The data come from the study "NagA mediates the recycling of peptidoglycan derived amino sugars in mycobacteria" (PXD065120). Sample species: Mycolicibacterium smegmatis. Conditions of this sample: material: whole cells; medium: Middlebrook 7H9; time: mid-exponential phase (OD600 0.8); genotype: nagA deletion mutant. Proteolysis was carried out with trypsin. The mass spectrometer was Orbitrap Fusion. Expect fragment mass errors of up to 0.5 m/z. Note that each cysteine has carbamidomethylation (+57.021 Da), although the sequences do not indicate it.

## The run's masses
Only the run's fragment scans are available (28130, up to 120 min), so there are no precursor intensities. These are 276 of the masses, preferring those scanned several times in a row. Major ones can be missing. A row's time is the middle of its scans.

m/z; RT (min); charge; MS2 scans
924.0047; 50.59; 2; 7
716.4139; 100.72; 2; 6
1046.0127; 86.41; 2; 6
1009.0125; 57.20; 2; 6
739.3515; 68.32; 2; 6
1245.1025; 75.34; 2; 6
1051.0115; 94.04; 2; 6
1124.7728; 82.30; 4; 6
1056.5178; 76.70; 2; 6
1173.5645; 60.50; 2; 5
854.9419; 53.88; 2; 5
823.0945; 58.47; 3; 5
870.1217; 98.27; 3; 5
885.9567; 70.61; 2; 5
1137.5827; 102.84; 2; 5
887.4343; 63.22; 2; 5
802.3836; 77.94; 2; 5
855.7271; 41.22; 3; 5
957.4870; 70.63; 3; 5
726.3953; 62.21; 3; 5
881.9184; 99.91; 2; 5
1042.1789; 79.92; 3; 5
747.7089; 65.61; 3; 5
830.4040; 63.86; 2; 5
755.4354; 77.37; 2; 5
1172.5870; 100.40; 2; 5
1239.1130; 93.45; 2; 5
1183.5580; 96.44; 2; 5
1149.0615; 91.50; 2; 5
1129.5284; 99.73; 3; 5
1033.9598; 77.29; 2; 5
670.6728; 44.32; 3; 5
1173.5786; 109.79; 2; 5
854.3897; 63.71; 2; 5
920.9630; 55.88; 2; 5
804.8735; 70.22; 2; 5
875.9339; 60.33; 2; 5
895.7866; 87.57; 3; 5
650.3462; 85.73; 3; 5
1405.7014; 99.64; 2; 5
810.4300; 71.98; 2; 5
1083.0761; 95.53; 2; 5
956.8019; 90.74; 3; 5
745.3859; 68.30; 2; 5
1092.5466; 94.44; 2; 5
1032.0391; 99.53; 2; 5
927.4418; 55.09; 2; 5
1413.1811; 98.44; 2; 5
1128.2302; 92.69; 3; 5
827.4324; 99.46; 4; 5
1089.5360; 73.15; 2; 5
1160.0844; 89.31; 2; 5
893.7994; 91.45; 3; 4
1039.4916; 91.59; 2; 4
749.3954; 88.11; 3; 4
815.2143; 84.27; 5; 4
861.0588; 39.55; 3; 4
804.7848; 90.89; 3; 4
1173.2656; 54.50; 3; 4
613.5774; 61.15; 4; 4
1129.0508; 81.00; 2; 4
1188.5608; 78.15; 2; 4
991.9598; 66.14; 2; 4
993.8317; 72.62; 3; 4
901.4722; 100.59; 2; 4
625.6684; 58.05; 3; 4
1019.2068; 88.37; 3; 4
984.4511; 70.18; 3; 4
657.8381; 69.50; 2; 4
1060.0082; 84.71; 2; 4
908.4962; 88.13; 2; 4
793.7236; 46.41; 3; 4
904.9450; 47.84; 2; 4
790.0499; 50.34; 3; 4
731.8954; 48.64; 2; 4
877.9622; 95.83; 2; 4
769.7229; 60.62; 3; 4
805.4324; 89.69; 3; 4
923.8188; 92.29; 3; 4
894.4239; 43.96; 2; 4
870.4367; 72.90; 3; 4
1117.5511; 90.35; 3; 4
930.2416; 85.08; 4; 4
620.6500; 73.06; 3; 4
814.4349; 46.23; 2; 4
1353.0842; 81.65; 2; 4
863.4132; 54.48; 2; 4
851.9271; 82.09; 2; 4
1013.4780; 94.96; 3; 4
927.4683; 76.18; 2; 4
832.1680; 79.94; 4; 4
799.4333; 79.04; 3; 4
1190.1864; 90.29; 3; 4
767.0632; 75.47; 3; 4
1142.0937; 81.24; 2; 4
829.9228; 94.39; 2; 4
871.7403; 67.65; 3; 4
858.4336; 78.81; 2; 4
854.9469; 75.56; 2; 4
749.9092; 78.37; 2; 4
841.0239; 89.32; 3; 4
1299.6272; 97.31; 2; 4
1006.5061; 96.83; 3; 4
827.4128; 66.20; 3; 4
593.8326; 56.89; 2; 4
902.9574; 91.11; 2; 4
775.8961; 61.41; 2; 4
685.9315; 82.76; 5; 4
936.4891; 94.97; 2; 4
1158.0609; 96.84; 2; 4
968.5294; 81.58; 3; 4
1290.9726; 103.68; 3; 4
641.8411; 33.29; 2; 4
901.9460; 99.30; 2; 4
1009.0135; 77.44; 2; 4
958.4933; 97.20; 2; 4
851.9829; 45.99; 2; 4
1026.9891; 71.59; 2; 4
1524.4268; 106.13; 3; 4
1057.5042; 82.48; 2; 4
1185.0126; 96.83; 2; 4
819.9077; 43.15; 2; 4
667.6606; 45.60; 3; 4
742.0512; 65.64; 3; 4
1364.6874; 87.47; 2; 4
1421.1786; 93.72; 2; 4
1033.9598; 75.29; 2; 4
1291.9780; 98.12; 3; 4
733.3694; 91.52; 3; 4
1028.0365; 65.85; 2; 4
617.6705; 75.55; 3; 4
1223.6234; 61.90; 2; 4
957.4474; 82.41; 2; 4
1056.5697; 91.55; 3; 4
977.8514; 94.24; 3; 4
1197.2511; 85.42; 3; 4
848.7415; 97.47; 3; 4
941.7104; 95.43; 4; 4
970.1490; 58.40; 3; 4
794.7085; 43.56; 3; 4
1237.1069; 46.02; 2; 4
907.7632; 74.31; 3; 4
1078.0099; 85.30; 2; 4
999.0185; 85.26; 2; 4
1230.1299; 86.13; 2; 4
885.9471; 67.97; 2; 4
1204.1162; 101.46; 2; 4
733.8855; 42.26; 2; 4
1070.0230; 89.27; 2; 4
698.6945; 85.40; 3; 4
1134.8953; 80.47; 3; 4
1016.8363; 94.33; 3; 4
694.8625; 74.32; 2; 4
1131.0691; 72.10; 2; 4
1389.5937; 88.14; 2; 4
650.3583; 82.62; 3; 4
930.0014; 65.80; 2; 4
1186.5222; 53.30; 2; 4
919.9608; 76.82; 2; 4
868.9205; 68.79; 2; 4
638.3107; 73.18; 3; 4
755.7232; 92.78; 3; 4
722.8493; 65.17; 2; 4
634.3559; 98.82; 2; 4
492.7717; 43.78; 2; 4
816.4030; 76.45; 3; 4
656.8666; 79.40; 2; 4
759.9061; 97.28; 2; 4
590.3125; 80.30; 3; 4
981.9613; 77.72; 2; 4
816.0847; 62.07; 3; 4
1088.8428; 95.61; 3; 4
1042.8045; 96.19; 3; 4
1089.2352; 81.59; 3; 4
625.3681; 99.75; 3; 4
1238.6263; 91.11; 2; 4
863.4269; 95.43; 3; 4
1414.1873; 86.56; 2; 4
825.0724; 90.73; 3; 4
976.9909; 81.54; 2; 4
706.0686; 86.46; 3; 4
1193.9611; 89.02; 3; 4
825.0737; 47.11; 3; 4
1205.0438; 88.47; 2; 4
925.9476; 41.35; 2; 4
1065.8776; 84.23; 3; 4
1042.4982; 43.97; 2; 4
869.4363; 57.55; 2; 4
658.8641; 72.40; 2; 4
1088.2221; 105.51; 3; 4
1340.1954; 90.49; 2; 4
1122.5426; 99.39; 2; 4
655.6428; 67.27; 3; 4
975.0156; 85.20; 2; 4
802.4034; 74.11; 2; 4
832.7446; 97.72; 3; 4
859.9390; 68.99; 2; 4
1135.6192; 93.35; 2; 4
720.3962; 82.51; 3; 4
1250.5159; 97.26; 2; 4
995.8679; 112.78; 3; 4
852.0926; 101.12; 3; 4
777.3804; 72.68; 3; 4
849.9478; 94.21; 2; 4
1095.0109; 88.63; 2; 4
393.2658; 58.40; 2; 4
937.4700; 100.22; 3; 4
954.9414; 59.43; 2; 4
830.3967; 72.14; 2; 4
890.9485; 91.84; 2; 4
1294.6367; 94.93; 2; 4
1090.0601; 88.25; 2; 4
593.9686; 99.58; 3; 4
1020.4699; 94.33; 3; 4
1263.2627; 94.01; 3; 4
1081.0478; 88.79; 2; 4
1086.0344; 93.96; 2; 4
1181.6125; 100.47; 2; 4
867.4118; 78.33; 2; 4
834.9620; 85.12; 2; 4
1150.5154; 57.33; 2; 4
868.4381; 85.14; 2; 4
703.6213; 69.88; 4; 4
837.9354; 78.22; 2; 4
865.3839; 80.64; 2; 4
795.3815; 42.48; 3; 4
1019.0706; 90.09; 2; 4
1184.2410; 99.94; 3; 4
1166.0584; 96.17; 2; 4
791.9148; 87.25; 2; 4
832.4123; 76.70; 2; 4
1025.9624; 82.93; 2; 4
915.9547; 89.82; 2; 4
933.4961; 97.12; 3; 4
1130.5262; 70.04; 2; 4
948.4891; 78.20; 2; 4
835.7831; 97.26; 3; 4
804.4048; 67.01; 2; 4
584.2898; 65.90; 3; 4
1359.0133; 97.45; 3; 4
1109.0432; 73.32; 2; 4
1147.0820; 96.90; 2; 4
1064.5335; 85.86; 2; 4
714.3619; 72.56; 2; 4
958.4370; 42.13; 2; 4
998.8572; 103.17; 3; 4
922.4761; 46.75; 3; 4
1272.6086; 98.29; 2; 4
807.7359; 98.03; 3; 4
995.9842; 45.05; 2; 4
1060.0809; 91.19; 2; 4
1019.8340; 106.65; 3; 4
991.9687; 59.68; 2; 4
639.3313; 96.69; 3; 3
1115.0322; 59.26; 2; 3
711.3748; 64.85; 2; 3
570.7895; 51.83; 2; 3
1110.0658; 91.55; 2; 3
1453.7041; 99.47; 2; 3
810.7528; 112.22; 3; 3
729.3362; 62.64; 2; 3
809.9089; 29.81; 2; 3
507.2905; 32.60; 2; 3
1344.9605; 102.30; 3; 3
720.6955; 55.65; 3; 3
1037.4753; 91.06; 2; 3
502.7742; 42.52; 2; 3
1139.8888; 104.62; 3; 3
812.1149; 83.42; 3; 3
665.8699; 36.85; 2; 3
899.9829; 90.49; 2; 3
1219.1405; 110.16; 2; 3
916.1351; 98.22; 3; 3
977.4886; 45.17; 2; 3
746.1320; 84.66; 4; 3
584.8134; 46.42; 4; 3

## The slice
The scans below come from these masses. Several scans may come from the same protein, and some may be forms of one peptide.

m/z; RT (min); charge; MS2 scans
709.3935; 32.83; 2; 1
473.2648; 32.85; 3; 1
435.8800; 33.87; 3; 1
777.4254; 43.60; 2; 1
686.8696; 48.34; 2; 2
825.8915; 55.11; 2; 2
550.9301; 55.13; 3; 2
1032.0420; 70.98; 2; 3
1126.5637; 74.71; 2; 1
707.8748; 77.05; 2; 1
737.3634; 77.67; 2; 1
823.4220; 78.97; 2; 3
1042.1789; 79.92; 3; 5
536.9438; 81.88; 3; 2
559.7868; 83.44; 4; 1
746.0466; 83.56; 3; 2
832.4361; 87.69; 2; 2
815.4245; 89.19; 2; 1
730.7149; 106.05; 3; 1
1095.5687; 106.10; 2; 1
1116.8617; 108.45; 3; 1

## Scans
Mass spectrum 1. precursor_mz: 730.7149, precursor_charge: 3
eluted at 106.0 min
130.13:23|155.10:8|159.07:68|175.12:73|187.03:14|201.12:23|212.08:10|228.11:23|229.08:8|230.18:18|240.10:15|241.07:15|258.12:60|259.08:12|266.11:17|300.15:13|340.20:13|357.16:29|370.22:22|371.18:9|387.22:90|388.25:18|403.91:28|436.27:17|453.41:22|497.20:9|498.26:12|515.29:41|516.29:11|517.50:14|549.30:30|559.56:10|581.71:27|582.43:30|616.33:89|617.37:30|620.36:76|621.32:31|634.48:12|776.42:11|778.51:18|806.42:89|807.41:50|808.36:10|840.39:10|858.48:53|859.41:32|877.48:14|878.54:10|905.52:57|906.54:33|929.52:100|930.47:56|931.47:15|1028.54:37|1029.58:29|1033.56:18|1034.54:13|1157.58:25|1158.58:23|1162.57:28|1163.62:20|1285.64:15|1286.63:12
Proposed sequence: HQGLLAWVQEVAELTQPDR
Estimated confidence: 0.99
Protein: Phosphoenolpyruvate carboxykinase [GTP] (pckG, A0QP32)
What each peak is:
m/z 929.52: y8
m/z 387.22: y3
m/z 616.33: y5
m/z 806.42: b7
m/z 620.36: b6
m/z 175.12: y1
m/z 159.07: immonium W
m/z 258.12: y4^2+
m/z 905.52: b8
m/z 930.47: y8 isotope
m/z 858.48: y7
m/z 807.41: b7 isotope
m/z 515.29: y4
m/z 1028.54: y9
m/z 906.54: b8 isotope
m/z 859.41: y7 isotope
m/z 621.32: b6 isotope
m/z 549.30: b5
m/z 617.37: y5 isotope
m/z 1029.58: y9 isotope
m/z 403.91: b7^2+
m/z 1162.57: b10
m/z 581.71: b10^2+
m/z 1157.58: y10
m/z 1158.58: y10 isotope
m/z 370.22: y3-17
m/z 453.41: b8^2+
m/z 1163.62: b10 isotope
m/z 1033.56: b9
m/z 388.25: y3 isotope
m/z 436.27: b4
m/z 266.11: b2
m/z 1285.64: y11
m/z 517.50: b9^2+
m/z 877.48: a8
m/z 1034.54: b9 isotope
m/z 1286.63: y11 isotope
m/z 634.48: y11-18^2+
m/z 498.26: y4-17
m/z 516.29: y4 isotope
m/z 840.39: y7-18
m/z 497.20: y4-18

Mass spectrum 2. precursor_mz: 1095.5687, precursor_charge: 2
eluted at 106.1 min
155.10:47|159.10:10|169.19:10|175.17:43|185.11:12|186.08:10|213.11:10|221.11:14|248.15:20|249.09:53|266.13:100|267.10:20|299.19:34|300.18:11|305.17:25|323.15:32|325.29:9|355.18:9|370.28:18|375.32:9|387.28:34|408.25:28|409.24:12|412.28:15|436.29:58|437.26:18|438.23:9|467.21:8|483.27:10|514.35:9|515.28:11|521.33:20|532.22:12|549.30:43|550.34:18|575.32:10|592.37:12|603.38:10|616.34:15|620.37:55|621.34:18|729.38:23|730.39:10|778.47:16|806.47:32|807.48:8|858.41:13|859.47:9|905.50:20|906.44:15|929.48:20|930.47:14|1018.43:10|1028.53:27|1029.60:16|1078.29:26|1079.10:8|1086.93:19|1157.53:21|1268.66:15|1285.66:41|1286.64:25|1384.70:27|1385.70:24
The same neutral mass as scan 1, at another charge and at about the same time. Recurring here: that scan's y3, y4, y5, y7, y8, y9, y10 and y11.
Proposed sequence: HQGLLAWVQEVAELTQPDR
Estimated confidence: 0.99
Protein: Phosphoenolpyruvate carboxykinase [GTP] (pckG, A0QP32)
What each peak is:
m/z 266.13: b2
m/z 436.29: b4
m/z 620.37: b6
m/z 249.09: b2-17
m/z 549.30: b5
m/z 175.17: y1
m/z 1285.66: y11
m/z 387.28: y3
m/z 806.47: b7
m/z 323.15: b3
m/z 408.25: a4
m/z 1384.70: y12
m/z 1028.53: y9
m/z 1286.64: y11 isotope
m/z 305.17: b3-18
m/z 1385.70: y12 isotope
m/z 729.38: y6
m/z 1157.53: y10
m/z 905.50: b8
m/z 929.48: y8
m/z 248.15: b2-18
m/z 521.33: a5
m/z 437.26: b4 isotope
m/z 621.34: b6 isotope
m/z 550.34: b5 isotope
m/z 778.47: a7
m/z 1029.60: y9 isotope
m/z 1268.66: y11-17
m/z 616.34: y5
m/z 906.44: b8 isotope
m/z 930.47: y8 isotope
m/z 858.41: y7
m/z 592.37: a6
m/z 532.22: b5-17
m/z 515.28: y4
m/z 730.39: y6 isotope
m/z 159.10: immonium W
m/z 603.38: b6-17
m/z 807.48: b7 isotope

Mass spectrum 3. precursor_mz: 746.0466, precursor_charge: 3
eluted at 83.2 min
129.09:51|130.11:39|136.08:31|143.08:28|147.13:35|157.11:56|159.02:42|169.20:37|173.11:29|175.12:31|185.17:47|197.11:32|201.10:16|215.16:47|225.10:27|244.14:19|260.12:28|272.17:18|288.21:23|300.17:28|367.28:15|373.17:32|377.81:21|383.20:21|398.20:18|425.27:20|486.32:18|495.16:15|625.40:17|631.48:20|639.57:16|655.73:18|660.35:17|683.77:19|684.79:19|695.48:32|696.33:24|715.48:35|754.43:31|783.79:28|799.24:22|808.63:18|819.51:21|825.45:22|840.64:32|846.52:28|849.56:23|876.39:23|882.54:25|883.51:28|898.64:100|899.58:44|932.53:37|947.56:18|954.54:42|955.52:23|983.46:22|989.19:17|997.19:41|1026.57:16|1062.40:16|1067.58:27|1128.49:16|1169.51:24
Proposed sequence: IASAMAHDEGWLAEHMLILK
Estimated confidence: 0.99
Protein: Phosphoenolpyruvate carboxykinase [GTP] (pckG, A0QP32)
What each peak is:
m/z 157.11: a2
m/z 129.09: y1-18
m/z 185.17: b2
m/z 159.02: immonium W
m/z 954.54: y8
m/z 932.53: b17^2+
m/z 147.13: y1
m/z 373.17: y3
m/z 754.43: y6
m/z 846.52: y14^2+
m/z 883.51: y7
m/z 260.12: y2
m/z 1067.58: y9
m/z 1169.51: b11
m/z 876.39: b16^2+
m/z 955.52: y8 isotope
m/z 983.46: b10
m/z 377.81: y6^2+
m/z 684.79: y18^3+
m/z 244.14: a3
m/z 272.17: b3
m/z 486.32: y4
m/z 655.73: y11^2+ or y17^3+
m/z 947.56: y16^2+
m/z 989.19: b18^2+
m/z 1026.57: y18^2+
m/z 1062.40: y19^2+

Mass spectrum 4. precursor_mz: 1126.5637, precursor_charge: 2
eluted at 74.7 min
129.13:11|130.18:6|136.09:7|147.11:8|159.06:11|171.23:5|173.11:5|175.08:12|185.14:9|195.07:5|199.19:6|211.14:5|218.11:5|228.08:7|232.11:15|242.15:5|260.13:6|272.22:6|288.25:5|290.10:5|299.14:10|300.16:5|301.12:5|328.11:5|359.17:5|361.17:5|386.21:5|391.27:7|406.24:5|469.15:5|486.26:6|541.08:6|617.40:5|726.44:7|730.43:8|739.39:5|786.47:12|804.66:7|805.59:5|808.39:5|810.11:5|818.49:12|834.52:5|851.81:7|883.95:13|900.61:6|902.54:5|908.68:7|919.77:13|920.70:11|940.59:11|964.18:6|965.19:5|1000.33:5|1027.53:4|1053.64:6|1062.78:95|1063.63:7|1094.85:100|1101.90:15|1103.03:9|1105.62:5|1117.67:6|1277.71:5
Against scan 3, the neutral mass is about 15.99 Da heavier. Shared peaks include that scan's b2, b3, y1, y2 and y4. Shifted by that mass, divided by the ion's charge: that scan's b16^2+ to 883.95, b17^2+ to 940.59.
Proposed sequence: IASAM[Oxidation]AHDEGWLAEHMLILK
Estimated confidence: 0.85
Next best: IASAMAHDEGWLAEHM[Oxidation]LILK (confidence 0.05)
Protein: Phosphoenolpyruvate carboxykinase [GTP] (pckG, A0QP32)
What each peak is (first sequence):
m/z 883.95: b16^2+
m/z 818.49: b15^2+
m/z 940.59: b17^2+
m/z 129.13: y1-18
m/z 159.06: immonium W
m/z 185.14: b2
m/z 147.11: y1
m/z 1117.67: precursor-18^2+
m/z 260.13: y2
m/z 272.22: b3
m/z 486.26: y4
m/z 242.15: y2-18
m/z 617.40: y5

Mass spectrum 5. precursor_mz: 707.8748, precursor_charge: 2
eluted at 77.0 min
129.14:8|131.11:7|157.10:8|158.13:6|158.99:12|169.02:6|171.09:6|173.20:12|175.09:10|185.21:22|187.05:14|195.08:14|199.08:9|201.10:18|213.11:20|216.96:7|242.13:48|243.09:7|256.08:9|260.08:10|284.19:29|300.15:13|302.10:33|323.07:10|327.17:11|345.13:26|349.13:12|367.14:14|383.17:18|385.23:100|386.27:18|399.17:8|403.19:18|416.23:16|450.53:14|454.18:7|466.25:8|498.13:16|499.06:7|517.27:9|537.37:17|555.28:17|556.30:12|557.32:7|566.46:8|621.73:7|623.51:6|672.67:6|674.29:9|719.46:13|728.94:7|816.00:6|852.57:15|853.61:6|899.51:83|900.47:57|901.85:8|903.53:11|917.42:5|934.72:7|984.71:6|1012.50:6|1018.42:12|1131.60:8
Proposed sequence: [Acetyl]-TSATIPGLDTAPTK
Estimated confidence: 0.90
Protein: Phosphoenolpyruvate carboxykinase [GTP] (pckG, A0QP32)
What each peak is:
m/z 385.23: b4-18
m/z 899.51: y9
m/z 900.47: y9 isotope
m/z 302.10: b3
m/z 284.19: b3-18
m/z 345.13: y3
m/z 213.11: b2-18
m/z 386.27: b4-18 isotope
m/z 403.19: b4
m/z 416.23: y4
m/z 327.17: y3-18
m/z 517.27: y5
m/z 129.14: y1-18
m/z 399.17: y4-17
m/z 1012.50: y10

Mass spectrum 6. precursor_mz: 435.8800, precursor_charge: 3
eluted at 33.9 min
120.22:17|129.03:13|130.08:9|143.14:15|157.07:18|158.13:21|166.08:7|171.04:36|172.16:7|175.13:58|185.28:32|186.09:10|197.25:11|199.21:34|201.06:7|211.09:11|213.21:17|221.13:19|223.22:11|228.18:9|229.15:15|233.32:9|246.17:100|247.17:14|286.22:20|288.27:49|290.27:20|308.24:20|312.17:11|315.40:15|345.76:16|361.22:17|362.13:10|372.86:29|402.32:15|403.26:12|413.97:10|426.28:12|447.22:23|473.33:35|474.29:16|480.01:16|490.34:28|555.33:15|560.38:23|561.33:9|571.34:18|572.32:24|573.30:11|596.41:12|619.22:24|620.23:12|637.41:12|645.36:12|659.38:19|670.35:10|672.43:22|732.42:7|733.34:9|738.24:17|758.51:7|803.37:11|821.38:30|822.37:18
Proposed sequence: LGLHM[Oxidation]TFEDAR
Estimated confidence: 0.99
Protein: Cyclopropane-fatty-acyl-phospholipid synthase 1 (MSMEG_1350, A0QS49)
What each peak is:
m/z 246.17: y2
m/z 175.13: y1
m/z 171.04: b2
m/z 473.33: b8^2+
m/z 490.34: y4
m/z 158.13: y1-17
m/z 361.22: y3
m/z 120.22: immonium F
m/z 738.24: y6
m/z 143.14: a2
m/z 229.15: y2-17
m/z 637.41: y5
m/z 228.18: y2-18

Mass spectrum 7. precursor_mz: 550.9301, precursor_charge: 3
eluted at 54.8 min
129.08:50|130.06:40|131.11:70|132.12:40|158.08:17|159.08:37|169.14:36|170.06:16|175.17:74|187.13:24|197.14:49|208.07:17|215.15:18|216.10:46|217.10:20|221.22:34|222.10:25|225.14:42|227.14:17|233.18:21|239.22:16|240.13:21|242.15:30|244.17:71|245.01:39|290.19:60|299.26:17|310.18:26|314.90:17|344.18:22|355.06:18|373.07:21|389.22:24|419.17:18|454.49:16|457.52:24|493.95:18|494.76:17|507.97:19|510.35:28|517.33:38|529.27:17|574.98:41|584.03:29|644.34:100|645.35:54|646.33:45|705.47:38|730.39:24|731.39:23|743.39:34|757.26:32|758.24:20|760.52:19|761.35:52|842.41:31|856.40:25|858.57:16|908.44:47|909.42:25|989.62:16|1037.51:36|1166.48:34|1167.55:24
Proposed sequence: LQGWEEFDEKVDR
Estimated confidence: 0.99
Protein: Cyclopropane-fatty-acyl-phospholipid synthase 1 (MSMEG_1350, A0QS49)
What each peak is:
m/z 175.17: y1
m/z 290.19: y2
m/z 761.35: y6
m/z 908.44: y7
m/z 646.33: y5
m/z 225.14: b2-17
m/z 705.47: y11^2+
m/z 517.33: y4
m/z 159.08: immonium W
m/z 1037.51: y8
m/z 1166.48: y9
m/z 743.39: b6
m/z 242.15: b2
m/z 584.03: y9^2+
m/z 510.35: y8-18^2+
m/z 909.42: y7 isotope
m/z 389.22: y3
m/z 1167.55: y9 isotope
m/z 760.52: y12-18^2+
m/z 158.08: y1-17
m/z 299.26: b3

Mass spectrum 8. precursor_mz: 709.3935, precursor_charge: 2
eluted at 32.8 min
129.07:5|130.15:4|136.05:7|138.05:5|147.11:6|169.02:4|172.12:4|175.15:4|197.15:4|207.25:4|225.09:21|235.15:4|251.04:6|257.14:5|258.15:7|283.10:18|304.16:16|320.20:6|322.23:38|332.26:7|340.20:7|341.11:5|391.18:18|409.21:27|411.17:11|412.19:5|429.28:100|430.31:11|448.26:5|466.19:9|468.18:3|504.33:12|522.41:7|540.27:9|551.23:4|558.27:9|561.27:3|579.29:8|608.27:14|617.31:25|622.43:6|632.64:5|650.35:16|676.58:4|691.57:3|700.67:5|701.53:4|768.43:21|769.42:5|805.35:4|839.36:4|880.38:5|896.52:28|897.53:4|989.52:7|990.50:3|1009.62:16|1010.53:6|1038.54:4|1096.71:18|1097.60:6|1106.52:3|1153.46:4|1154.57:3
Proposed sequence: ALHSIGAPLEPGQK
Estimated confidence: 0.99
Protein: Phosphoenolpyruvate carboxykinase [GTP] (pckG, A0QP32)
What each peak is:
m/z 429.28: y4
m/z 322.23: b3
m/z 896.52: y9
m/z 409.21: b4
m/z 617.31: y12^2+
m/z 768.43: y7
m/z 1096.71: y11
m/z 391.18: b4-18
m/z 1009.62: y10
m/z 650.35: b7
m/z 304.16: b3-18
m/z 504.33: b5-18
m/z 411.17: y4-18 or y8-18^2+
m/z 430.31: y4 isotope
m/z 558.27: y5
m/z 540.27: y5-18
m/z 579.29: b6
m/z 989.52: b10
m/z 332.26: y3
m/z 522.41: b5
m/z 258.15: y2-17
m/z 147.11: y1
m/z 1010.53: y10 isotope
m/z 622.43: a7
m/z 1097.60: y11 isotope
m/z 769.42: y7 isotope
m/z 257.14: y2-18
m/z 897.53: y9 isotope
m/z 990.50: b10 isotope
m/z 561.27: b6-18

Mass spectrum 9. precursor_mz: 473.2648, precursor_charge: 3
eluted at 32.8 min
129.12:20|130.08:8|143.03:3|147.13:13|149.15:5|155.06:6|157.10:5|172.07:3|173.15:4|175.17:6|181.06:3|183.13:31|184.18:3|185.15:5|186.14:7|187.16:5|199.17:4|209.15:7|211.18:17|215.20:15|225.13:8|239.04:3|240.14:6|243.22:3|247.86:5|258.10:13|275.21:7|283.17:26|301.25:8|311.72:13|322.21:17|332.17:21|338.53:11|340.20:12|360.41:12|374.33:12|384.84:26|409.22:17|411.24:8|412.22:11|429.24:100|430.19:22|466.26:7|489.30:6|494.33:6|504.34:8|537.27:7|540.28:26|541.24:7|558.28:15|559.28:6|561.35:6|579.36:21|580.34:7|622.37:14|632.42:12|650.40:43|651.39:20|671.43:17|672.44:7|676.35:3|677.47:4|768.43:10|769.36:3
Same neutral mass as scan 8, at another charge and at about the same time. Recurring here: that scan's b4, b6, b7, y1, y3, y4, y5 and y7.
Proposed sequence: ALHSIGAPLEPGQK
Estimated confidence: 0.99
Protein: Phosphoenolpyruvate carboxykinase [GTP] (pckG, A0QP32)
What each peak is:
m/z 429.24: y4
m/z 650.40: b7
m/z 384.84: y7^2+
m/z 430.19: y4 isotope
m/z 579.36: b6
m/z 332.17: y3
m/z 129.12: y1-18
m/z 651.39: b7 isotope
m/z 671.43: y6
m/z 409.22: b4
m/z 322.21: b3
m/z 215.20: y4^2+
m/z 558.28: y5
m/z 147.13: y1
m/z 374.33: b8^2+
m/z 412.22: y4-17 or y12^3+
m/z 768.43: y7
m/z 411.24: y4-18 or y8-18^2+
m/z 504.34: b5-18
m/z 275.21: y2
m/z 580.34: b6 isotope
m/z 672.44: y6 isotope
m/z 494.33: a5
m/z 561.35: b6-18
m/z 559.28: y5 isotope
m/z 185.15: b2
m/z 157.10: a2
m/z 769.36: y7 isotope

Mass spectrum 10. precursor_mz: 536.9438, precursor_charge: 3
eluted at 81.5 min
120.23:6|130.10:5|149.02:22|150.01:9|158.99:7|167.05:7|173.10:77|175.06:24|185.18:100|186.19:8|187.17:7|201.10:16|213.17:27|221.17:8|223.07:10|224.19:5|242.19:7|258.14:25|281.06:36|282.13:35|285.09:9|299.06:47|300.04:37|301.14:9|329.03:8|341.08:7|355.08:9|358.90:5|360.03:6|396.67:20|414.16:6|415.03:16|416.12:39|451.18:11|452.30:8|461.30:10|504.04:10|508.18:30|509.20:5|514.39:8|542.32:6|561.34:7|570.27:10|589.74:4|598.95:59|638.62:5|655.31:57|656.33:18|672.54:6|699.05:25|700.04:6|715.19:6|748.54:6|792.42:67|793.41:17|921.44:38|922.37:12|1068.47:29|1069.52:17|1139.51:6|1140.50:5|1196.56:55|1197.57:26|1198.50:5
Proposed sequence: IVSIGAFEHFGFER
Estimated confidence: 0.99
Protein: Cyclopropane-fatty-acyl-phospholipid synthase 1 (MSMEG_1350, A0QS49)
What each peak is:
m/z 185.18: a2
m/z 792.42: y6
m/z 598.95: y10^2+
m/z 655.31: y5
m/z 1196.56: y10
m/z 921.44: y7
m/z 508.18: y4
m/z 1068.47: y8
m/z 213.17: b2
m/z 1197.57: y10 isotope
m/z 699.05: y12^2+
m/z 175.06: y1
m/z 396.67: y6^2+
m/z 656.33: y5 isotope
m/z 1069.52: y8 isotope
m/z 793.41: y6 isotope
m/z 922.37: y7 isotope
m/z 451.18: y3
m/z 570.27: y9^2+
m/z 461.30: y7^2+
m/z 561.34: y9-18^2+
m/z 542.32: b10-18^2+
m/z 748.54: y13^2+
m/z 1139.51: y9
m/z 1140.50: y9 isotope
m/z 509.20: y4 isotope
m/z 589.74: y10-18^2+

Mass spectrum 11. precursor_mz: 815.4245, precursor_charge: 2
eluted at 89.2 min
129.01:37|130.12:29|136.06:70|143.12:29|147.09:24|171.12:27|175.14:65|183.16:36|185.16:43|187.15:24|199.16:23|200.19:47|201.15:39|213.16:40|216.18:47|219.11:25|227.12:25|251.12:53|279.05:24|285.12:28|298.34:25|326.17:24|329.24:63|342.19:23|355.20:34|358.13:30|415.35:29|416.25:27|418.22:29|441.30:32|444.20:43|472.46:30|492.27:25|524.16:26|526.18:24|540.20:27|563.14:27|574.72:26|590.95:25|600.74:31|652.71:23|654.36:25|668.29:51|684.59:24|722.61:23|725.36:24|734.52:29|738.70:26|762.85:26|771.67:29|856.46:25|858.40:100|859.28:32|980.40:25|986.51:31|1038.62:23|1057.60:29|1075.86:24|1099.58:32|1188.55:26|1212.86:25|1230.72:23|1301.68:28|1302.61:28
Proposed sequence: TNLAMLQPTIEGWR
Estimated confidence: 0.99
Protein: Phosphoenolpyruvate carboxykinase [GTP] (pckG, A0QP32)
What each peak is:
m/z 858.40: y7
m/z 175.14: y1
m/z 329.24: b3
m/z 216.18: b2
m/z 859.28: y7 isotope
m/z 1099.58: y9
m/z 986.51: y8
m/z 418.22: y3
m/z 1301.68: y11
m/z 1302.61: y11 isotope
m/z 199.16: b2-17
m/z 1230.72: y10

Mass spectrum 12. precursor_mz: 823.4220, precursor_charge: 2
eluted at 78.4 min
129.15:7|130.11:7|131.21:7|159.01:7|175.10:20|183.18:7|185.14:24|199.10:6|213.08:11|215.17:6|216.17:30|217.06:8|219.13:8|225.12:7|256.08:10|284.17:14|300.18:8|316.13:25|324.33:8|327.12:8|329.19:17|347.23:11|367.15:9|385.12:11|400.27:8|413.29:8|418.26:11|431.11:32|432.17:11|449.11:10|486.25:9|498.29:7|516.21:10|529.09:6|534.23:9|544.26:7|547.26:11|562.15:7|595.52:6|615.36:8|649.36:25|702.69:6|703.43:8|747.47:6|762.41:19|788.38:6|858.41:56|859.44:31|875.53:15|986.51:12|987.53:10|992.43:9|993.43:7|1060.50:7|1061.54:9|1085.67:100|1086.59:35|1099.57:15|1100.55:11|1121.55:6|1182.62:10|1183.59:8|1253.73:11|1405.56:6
Against scan 11, this peptide measures about 16.00 Da heavier. The peaks in common include that scan's b2, b3, y1, y3 and y7.
Proposed sequence: TNLAM[Oxidation]LQPTIEGWR
Estimated confidence: 0.99
Protein: Phosphoenolpyruvate carboxykinase [GTP] (pckG, A0QP32)
What each peak is:
m/z 858.41: y7
m/z 859.44: y7 isotope
m/z 216.17: b2
m/z 175.10: y1
m/z 329.19: b3
m/z 1099.57: y9 or b10
m/z 986.51: y8 or b9
m/z 547.26: b5 or y4
m/z 418.26: y3
m/z 400.27: b4
m/z 159.01: immonium W
m/z 788.38: b7
m/z 199.10: b2-17

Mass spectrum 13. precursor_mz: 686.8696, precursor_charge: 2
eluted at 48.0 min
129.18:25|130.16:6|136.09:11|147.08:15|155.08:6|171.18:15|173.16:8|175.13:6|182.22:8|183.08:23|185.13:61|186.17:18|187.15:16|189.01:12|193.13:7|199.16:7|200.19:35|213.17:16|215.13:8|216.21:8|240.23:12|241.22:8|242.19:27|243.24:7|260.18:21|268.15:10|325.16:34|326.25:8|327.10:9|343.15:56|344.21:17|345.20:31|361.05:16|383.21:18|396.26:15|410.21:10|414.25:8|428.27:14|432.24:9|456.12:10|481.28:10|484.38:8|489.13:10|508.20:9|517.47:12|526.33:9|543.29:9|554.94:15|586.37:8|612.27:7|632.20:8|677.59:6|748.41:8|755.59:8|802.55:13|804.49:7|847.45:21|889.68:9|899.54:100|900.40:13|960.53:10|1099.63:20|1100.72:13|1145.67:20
Compared with scan 5, this peptide measures about 42.01 Da lighter. The peaks in common include that scan's y3 and y9. Moved by the same mass: that scan's b3 to 260.18, b4 to 361.05.
Proposed sequence: TSATIPGLDTAPTK
Estimated confidence: 0.99
Protein: Phosphoenolpyruvate carboxykinase [GTP] (pckG, A0QP32)
What each peak is:
m/z 899.54: y9
m/z 343.15: b4-18
m/z 345.20: y3
m/z 242.19: b3-18
m/z 129.18: y1-18
m/z 260.18: b3
m/z 361.05: b4
m/z 147.08: y1
m/z 171.18: b2-18
m/z 802.55: y8
m/z 900.40: y9 isotope
m/z 189.01: b2
m/z 543.29: a6
m/z 632.20: y6

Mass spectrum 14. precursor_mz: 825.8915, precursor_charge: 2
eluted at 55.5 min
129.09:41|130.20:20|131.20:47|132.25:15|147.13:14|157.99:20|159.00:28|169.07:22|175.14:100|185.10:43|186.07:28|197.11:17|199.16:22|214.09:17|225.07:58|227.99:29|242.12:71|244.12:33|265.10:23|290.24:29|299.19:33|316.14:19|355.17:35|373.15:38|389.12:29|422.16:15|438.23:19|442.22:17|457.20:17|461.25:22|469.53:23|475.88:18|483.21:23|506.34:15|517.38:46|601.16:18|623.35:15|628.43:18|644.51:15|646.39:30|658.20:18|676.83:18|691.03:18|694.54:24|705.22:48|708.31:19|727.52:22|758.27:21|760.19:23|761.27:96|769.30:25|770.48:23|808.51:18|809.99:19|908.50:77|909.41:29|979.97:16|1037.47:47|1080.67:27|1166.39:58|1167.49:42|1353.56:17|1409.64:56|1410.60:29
Same neutral mass as scan 7, at another charge. Recurring here: scan 7's y3, y4, y5, y6, y7, y8, y9 and y11^2+.
Proposed sequence: LQGWEEFDEKVDR
Estimated confidence: 0.99
Protein: Cyclopropane-fatty-acyl-phospholipid synthase 1 (MSMEG_1350, A0QS49)
What each peak is:
m/z 175.14: y1
m/z 761.27: y6
m/z 908.50: y7
m/z 242.12: b2
m/z 1166.39: y9
m/z 225.07: b2-17
m/z 1409.64: y11
m/z 705.22: y11^2+
m/z 1037.47: y8
m/z 517.38: y4
m/z 1167.49: y9 isotope
m/z 299.19: b3
m/z 646.39: y5
m/z 1410.60: y11 isotope
m/z 290.24: y2
m/z 909.41: y7 isotope
m/z 389.12: y3
m/z 159.00: immonium W
m/z 769.30: y12^2+
m/z 676.83: y10^2+
m/z 628.43: y5-18
m/z 457.20: a4
m/z 214.09: a2

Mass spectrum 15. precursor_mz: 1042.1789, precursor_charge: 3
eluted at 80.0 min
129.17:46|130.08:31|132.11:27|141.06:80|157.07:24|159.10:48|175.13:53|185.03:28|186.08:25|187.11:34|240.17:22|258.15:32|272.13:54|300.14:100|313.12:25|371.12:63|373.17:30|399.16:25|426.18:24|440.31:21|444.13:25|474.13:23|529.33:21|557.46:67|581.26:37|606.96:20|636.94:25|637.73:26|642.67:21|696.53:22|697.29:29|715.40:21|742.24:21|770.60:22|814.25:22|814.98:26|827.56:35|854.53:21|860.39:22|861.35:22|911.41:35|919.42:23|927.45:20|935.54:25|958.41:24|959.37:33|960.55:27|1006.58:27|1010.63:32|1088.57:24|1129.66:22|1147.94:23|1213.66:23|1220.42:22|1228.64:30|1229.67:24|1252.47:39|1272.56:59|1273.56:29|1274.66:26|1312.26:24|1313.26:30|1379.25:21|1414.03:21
Proposed sequence: IWADALEANKDEAIAIQGQEVYDRYDK
Estimated confidence: 0.90
Protein: Cyclopropane-fatty-acyl-phospholipid synthase 1 (MSMEG_1350, A0QS49)
What each peak is:
m/z 300.14: b2
m/z 371.12: b3
m/z 1272.56: y10
m/z 272.13: a2
m/z 159.10: immonium W
m/z 129.17: y1-18
m/z 581.26: y4
m/z 1010.63: b19-18^2+
m/z 1273.56: y10 isotope
m/z 636.94: y10^2+
m/z 958.41: y7
m/z 927.45: b17^2+

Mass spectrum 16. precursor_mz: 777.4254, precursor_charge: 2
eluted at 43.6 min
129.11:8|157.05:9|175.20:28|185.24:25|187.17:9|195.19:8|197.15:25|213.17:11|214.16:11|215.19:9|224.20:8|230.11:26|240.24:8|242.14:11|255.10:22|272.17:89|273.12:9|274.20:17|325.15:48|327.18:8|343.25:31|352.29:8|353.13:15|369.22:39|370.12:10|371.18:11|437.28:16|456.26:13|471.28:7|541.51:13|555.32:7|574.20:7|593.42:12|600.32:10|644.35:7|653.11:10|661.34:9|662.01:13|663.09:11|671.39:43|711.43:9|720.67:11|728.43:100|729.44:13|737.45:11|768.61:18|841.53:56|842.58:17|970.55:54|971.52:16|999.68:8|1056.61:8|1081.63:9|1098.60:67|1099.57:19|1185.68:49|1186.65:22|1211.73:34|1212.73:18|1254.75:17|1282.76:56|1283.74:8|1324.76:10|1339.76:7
Proposed sequence: LTQLQEIGPHYVR
Estimated confidence: 0.99
Protein: Cyclopropane-fatty-acyl-phospholipid synthase 1 (MSMEG_1350, A0QS49)
What each peak is:
m/z 728.43: y6
m/z 1098.60: y9
m/z 841.53: y7
m/z 970.55: y8
m/z 325.15: b3-18
m/z 671.39: y5
m/z 1211.73: y10
m/z 343.25: b3
m/z 175.20: y1
m/z 197.15: b2-18
m/z 1099.57: y9 isotope
m/z 768.61: precursor-18^2+
m/z 1212.73: y10 isotope
m/z 274.20: y2
m/z 842.58: y7 isotope
m/z 971.52: y8 isotope
m/z 437.28: y3
m/z 456.26: b4
m/z 729.44: y6 isotope
m/z 187.17: a2
m/z 1081.63: y9-17
m/z 711.43: y6-17
m/z 215.19: b2
m/z 157.05: y1-18
m/z 1339.76: y11
m/z 574.20: y4

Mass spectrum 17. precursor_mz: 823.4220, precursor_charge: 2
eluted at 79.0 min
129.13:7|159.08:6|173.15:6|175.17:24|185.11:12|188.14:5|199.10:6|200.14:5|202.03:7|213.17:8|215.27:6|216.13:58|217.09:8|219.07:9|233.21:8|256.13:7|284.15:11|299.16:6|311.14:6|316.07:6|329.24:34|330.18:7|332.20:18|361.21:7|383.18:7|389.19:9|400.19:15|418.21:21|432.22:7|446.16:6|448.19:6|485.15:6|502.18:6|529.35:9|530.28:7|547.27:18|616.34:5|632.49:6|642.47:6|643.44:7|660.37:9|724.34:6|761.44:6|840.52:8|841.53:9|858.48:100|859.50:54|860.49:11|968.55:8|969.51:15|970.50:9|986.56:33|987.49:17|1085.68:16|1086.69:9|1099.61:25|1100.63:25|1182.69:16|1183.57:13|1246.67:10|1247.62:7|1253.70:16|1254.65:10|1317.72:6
The same precursor as scan 12. Shared peaks include scan 12's b2, b3, y1, y3 and y7.
Proposed sequence: TNLAM[Oxidation]LQPTIEGWR
Estimated confidence: 0.99
Protein: Phosphoenolpyruvate carboxykinase [GTP] (pckG, A0QP32)
What each peak is:
m/z 858.48: y7
m/z 216.13: b2
m/z 859.50: y7 isotope
m/z 329.24: b3
m/z 986.56: y8
m/z 1099.61: y9 or b10
m/z 175.17: y1
m/z 418.21: y3
m/z 547.27: y4 or b5
m/z 987.49: y8 isotope
m/z 969.51: b9-17 or y8-17
m/z 400.19: b4 or y3-18
m/z 1246.67: y10
m/z 529.35: b5-18 or y4-18
m/z 841.53: y7-17
m/z 660.37: b6 or y5
m/z 840.52: y7-18
m/z 1247.62: y10 isotope
m/z 361.21: y2
m/z 383.18: b4-17
m/z 761.44: y6
m/z 159.08: immonium W
m/z 311.14: b3-18
m/z 199.10: b2-17
m/z 632.49: a6
m/z 1317.72: y11
m/z 188.14: a2

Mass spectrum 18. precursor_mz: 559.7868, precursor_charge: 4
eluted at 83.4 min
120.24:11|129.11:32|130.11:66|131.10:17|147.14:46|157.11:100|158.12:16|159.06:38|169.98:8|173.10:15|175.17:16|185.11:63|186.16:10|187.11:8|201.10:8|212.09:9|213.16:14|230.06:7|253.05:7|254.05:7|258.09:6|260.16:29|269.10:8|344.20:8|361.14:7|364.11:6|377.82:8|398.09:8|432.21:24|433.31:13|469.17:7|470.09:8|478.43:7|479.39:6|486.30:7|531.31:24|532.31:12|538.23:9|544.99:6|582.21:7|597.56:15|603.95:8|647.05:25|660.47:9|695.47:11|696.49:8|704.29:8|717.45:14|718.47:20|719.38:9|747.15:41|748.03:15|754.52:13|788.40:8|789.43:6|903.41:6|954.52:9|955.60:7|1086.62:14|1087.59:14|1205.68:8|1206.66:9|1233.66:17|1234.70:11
Same neutral mass as scan 3, at another charge and at about the same time. Recurring here: that scan's b2, y1, y2, y4, y6, y6^2+ and y8.
Proposed sequence: IASAMAHDEGWLAEHMLILK
Estimated confidence: 0.90
Protein: Phosphoenolpyruvate carboxykinase [GTP] (pckG, A0QP32)
What each peak is:
m/z 157.11: a2
m/z 130.11: y1-17
m/z 185.11: b2
m/z 147.14: y1
m/z 159.06: immonium W
m/z 129.11: y1-18
m/z 260.16: y2
m/z 647.05: y11-18^2+
m/z 754.52: y6
m/z 954.52: y8
m/z 377.82: y6^2+
m/z 486.30: y4
m/z 254.05: b3-18
m/z 955.60: y8 isotope

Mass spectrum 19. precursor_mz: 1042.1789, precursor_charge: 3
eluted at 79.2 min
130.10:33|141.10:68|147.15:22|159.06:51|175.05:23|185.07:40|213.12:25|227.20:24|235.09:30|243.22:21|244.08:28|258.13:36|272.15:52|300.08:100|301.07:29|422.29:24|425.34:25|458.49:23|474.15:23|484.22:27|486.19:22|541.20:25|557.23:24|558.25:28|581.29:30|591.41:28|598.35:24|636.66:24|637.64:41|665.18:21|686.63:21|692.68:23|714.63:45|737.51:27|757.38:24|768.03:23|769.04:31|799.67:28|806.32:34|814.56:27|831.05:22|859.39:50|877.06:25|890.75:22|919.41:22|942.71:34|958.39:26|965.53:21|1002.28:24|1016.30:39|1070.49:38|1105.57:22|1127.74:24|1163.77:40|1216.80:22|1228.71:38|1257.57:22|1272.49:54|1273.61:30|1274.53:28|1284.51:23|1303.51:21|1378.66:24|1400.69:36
Same precursor as scan 15. Shared peaks include scan 15's b2, y4, y7 and y10.
Proposed sequence: IWADALEANKDEAIAIQGQEVYDRYDK
Estimated confidence: 0.99
Protein: Cyclopropane-fatty-acyl-phospholipid synthase 1 (MSMEG_1350, A0QS49)
What each peak is:
m/z 300.08: b2
m/z 1272.49: y10
m/z 272.15: a2
m/z 159.06: immonium W
m/z 859.39: y6
m/z 714.63: b13^2+ or y18^3+
m/z 1163.77: y20^2+
m/z 1400.69: y11
m/z 806.32: b15^2+
m/z 942.71: y25^3+
m/z 581.29: y4
m/z 1273.61: y10 isotope
m/z 958.39: y7
m/z 213.12: y3^2+
m/z 425.34: y3
m/z 757.38: y12^2+
m/z 557.23: b5
m/z 1284.51: y22^2+
m/z 147.15: y1
m/z 486.19: b4

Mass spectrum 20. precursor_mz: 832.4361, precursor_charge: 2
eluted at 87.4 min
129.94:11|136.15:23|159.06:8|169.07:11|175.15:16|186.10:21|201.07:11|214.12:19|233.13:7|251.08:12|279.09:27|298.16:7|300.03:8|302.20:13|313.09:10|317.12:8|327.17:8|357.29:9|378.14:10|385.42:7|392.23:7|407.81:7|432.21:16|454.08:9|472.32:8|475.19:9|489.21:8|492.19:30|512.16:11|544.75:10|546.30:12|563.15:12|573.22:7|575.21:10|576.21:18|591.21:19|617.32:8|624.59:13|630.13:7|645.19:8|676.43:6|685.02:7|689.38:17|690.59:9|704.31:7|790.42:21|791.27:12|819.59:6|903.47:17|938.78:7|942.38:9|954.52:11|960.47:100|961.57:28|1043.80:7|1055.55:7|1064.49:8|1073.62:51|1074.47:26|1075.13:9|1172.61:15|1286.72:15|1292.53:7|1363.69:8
Proposed sequence: YDVNVIGLTLSGEQR
Estimated confidence: 0.99
Protein: Cyclopropane-fatty-acyl-phospholipid synthase 1 (MSMEG_1350, A0QS49)
What each peak is:
m/z 960.47: y9
m/z 1073.62: y10
m/z 492.19: b4
m/z 961.57: y9 isotope
m/z 279.09: b2
m/z 1074.47: y10 isotope
m/z 790.42: y7
m/z 591.21: b5
m/z 576.21: y5
m/z 903.47: y8
m/z 689.38: y6
m/z 175.15: y1
m/z 432.21: y3
m/z 1172.61: y11
m/z 1286.72: y12
m/z 791.27: y7 isotope
m/z 251.08: a2
m/z 378.14: b3
m/z 475.19: b4-17
m/z 489.21: y4
m/z 573.22: b5-18
m/z 1055.55: y10-18
m/z 704.31: b6
m/z 676.43: a6

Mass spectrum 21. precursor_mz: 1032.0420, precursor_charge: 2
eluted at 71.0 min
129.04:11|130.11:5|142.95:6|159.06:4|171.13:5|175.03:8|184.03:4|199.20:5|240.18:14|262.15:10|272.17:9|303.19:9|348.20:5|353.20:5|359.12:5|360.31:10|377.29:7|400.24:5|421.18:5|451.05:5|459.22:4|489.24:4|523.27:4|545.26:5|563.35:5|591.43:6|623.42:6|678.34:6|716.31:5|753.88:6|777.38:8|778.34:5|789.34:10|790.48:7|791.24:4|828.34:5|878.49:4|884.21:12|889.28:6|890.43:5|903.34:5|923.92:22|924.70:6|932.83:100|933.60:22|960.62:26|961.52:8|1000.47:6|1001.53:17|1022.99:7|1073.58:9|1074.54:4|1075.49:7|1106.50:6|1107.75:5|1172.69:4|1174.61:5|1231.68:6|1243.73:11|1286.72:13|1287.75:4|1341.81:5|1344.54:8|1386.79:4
Against scan 20, this peptide measures about 399.21 Da heavier. The peaks in common include that scan's y1, y4, y9, y10, y11 and y12. Moved by the same mass: that scan's b2 to 678.34 (b6 here), b3 to 777.38 (b7 here).
Proposed sequence: AAEKYDVNVIGLTLSGEQR
Estimated confidence: 0.99
Protein: Cyclopropane-fatty-acyl-phospholipid synthase 1 (MSMEG_1350, A0QS49)
What each peak is:
m/z 960.62: y9
m/z 1286.72: y12
m/z 303.19: y2
m/z 1073.58: y10
m/z 272.17: b3
m/z 175.03: y1
m/z 961.52: y9 isotope
m/z 777.38: b7
m/z 142.95: b2
m/z 678.34: b6
m/z 400.24: b4
m/z 545.26: b5-18
m/z 563.35: b5
m/z 778.34: b7 isotope
m/z 1172.69: y11
m/z 1074.54: y10 isotope
m/z 1287.75: y12 isotope
m/z 489.24: y4

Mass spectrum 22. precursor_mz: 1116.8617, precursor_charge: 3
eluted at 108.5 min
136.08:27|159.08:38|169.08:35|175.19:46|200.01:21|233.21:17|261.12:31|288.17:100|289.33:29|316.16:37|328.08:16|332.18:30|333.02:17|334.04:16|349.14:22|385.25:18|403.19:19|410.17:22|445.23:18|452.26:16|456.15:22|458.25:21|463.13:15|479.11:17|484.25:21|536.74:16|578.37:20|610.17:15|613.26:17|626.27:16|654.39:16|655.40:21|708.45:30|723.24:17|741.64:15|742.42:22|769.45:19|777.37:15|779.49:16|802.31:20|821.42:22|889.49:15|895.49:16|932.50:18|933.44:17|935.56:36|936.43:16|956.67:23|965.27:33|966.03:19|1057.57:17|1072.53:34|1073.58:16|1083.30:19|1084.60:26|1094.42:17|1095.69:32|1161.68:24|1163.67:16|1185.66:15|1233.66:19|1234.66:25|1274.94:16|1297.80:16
Proposed sequence: YPAFFDM[Oxidation]AYNALPDDGVM[Oxidation]LLHNITGFDLR
Estimated confidence: 0.99
Protein: Cyclopropane-fatty-acyl-phospholipid synthase 1 (MSMEG_1350, A0QS49)
What each peak is:
m/z 288.17: y2
m/z 175.19: y1
m/z 935.56: y8
m/z 1072.53: y9
m/z 965.27: y17^2+
m/z 261.12: b2
m/z 708.45: y6
m/z 332.18: b3
m/z 136.08: immonium Y
m/z 821.42: y7
m/z 403.19: y3
m/z 385.25: y3-18
m/z 479.11: b4
m/z 723.24: b6-18 or y12^2+
m/z 233.21: a2
m/z 536.74: y9^2+
m/z 1073.58: y9 isotope
m/z 936.43: y8 isotope
m/z 626.27: b5
m/z 1185.66: y10

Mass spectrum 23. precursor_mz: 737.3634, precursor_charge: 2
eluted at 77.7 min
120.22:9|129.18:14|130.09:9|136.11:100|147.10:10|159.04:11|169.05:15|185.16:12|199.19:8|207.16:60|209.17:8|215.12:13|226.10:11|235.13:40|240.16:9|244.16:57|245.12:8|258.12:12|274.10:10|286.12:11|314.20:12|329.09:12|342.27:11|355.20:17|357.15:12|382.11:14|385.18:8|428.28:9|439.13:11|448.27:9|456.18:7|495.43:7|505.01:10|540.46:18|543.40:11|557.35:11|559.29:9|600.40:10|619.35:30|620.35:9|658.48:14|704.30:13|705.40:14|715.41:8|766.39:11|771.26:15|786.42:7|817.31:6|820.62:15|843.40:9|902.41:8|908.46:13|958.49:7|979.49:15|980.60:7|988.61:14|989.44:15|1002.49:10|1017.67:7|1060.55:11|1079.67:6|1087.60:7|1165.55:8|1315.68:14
Proposed sequence: AYFIAAAFPSACGK
Estimated confidence: 0.99
Protein: Phosphoenolpyruvate carboxykinase [GTP] (pckG, A0QP32)
What each peak is:
m/z 136.11: immonium Y
m/z 207.16: a2
m/z 235.13: b2
m/z 619.35: y6
m/z 979.49: y10
m/z 382.11: b3
m/z 129.18: y1-18
m/z 908.46: y9
m/z 766.39: y7
m/z 147.10: y1
m/z 620.35: y6 isotope
m/z 120.22: immonium F
m/z 980.60: y10 isotope
m/z 495.43: b4

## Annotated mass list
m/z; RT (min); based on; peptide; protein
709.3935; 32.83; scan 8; ALHSIGAPLEPGQK; pckG
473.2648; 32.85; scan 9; ALHSIGAPLEPGQK; pckG
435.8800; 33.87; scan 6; LGLHM[Oxidation]TFEDAR; Cyclopropane-fatty-acyl-phospholipid synthase 1 (A0QS49)
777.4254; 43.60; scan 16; LTQLQEIGPHYVR; Cyclopropane-fatty-acyl-phospholipid synthase 1 (A0QS49)
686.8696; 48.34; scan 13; TSATIPGLDTAPTK; pckG
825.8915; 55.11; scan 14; LQGWEEFDEKVDR; Cyclopropane-fatty-acyl-phospholipid synthase 1 (A0QS49)
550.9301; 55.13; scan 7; LQGWEEFDEKVDR; Cyclopropane-fatty-acyl-phospholipid synthase 1 (A0QS49)
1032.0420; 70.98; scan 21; AAEKYDVNVIGLTLSGEQR; Cyclopropane-fatty-acyl-phospholipid synthase 1 (A0QS49)
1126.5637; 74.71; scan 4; IASAM[Oxidation]AHDEGWLAEHMLILK (site uncertain); pckG
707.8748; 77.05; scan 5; [Acetyl]-TSATIPGLDTAPTK; pckG
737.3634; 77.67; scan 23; AYFIAAAFPSACGK; pckG
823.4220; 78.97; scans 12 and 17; TNLAM[Oxidation]LQPTIEGWR; pckG
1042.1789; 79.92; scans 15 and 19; IWADALEANKDEAIAIQGQEVYDRYDK; Cyclopropane-fatty-acyl-phospholipid synthase 1 (A0QS49)
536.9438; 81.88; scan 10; IVSIGAFEHFGFER; Cyclopropane-fatty-acyl-phospholipid synthase 1 (A0QS49)
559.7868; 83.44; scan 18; IASAMAHDEGWLAEHMLILK; pckG
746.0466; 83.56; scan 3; IASAMAHDEGWLAEHMLILK; pckG
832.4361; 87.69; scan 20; YDVNVIGLTLSGEQR; Cyclopropane-fatty-acyl-phospholipid synthase 1 (A0QS49)
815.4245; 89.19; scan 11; TNLAMLQPTIEGWR; pckG
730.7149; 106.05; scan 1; HQGLLAWVQEVAELTQPDR; pckG
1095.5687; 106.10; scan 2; HQGLLAWVQEVAELTQPDR; pckG
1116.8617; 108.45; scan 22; YPAFFDM[Oxidation]AYNALPDDGVM[Oxidation]LLHNITGFDLR; Cyclopropane-fatty-acyl-phospholipid synthase 1 (A0QS49)

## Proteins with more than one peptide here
- Scans 1, 2, 3, 4, 5, 8, 9, 11, 12, 13, 17, 18 and 23: 6 peptides of Phosphoenolpyruvate carboxykinase [GTP] (pckG, A0QP32). These scans cover residues 2-34, 179-192, 235-254 and 262-289 of its 608 residues.
- Scans 6, 7, 10, 14, 15, 16, 19, 20, 21 and 22: 8 peptides of Cyclopropane-fatty-acyl-phospholipid synthase 1 (MSMEG_1350, A0QS49). These scans cover residues 81-99, 119-174, 179-189, 221-233 and 237-263 of its 286 residues.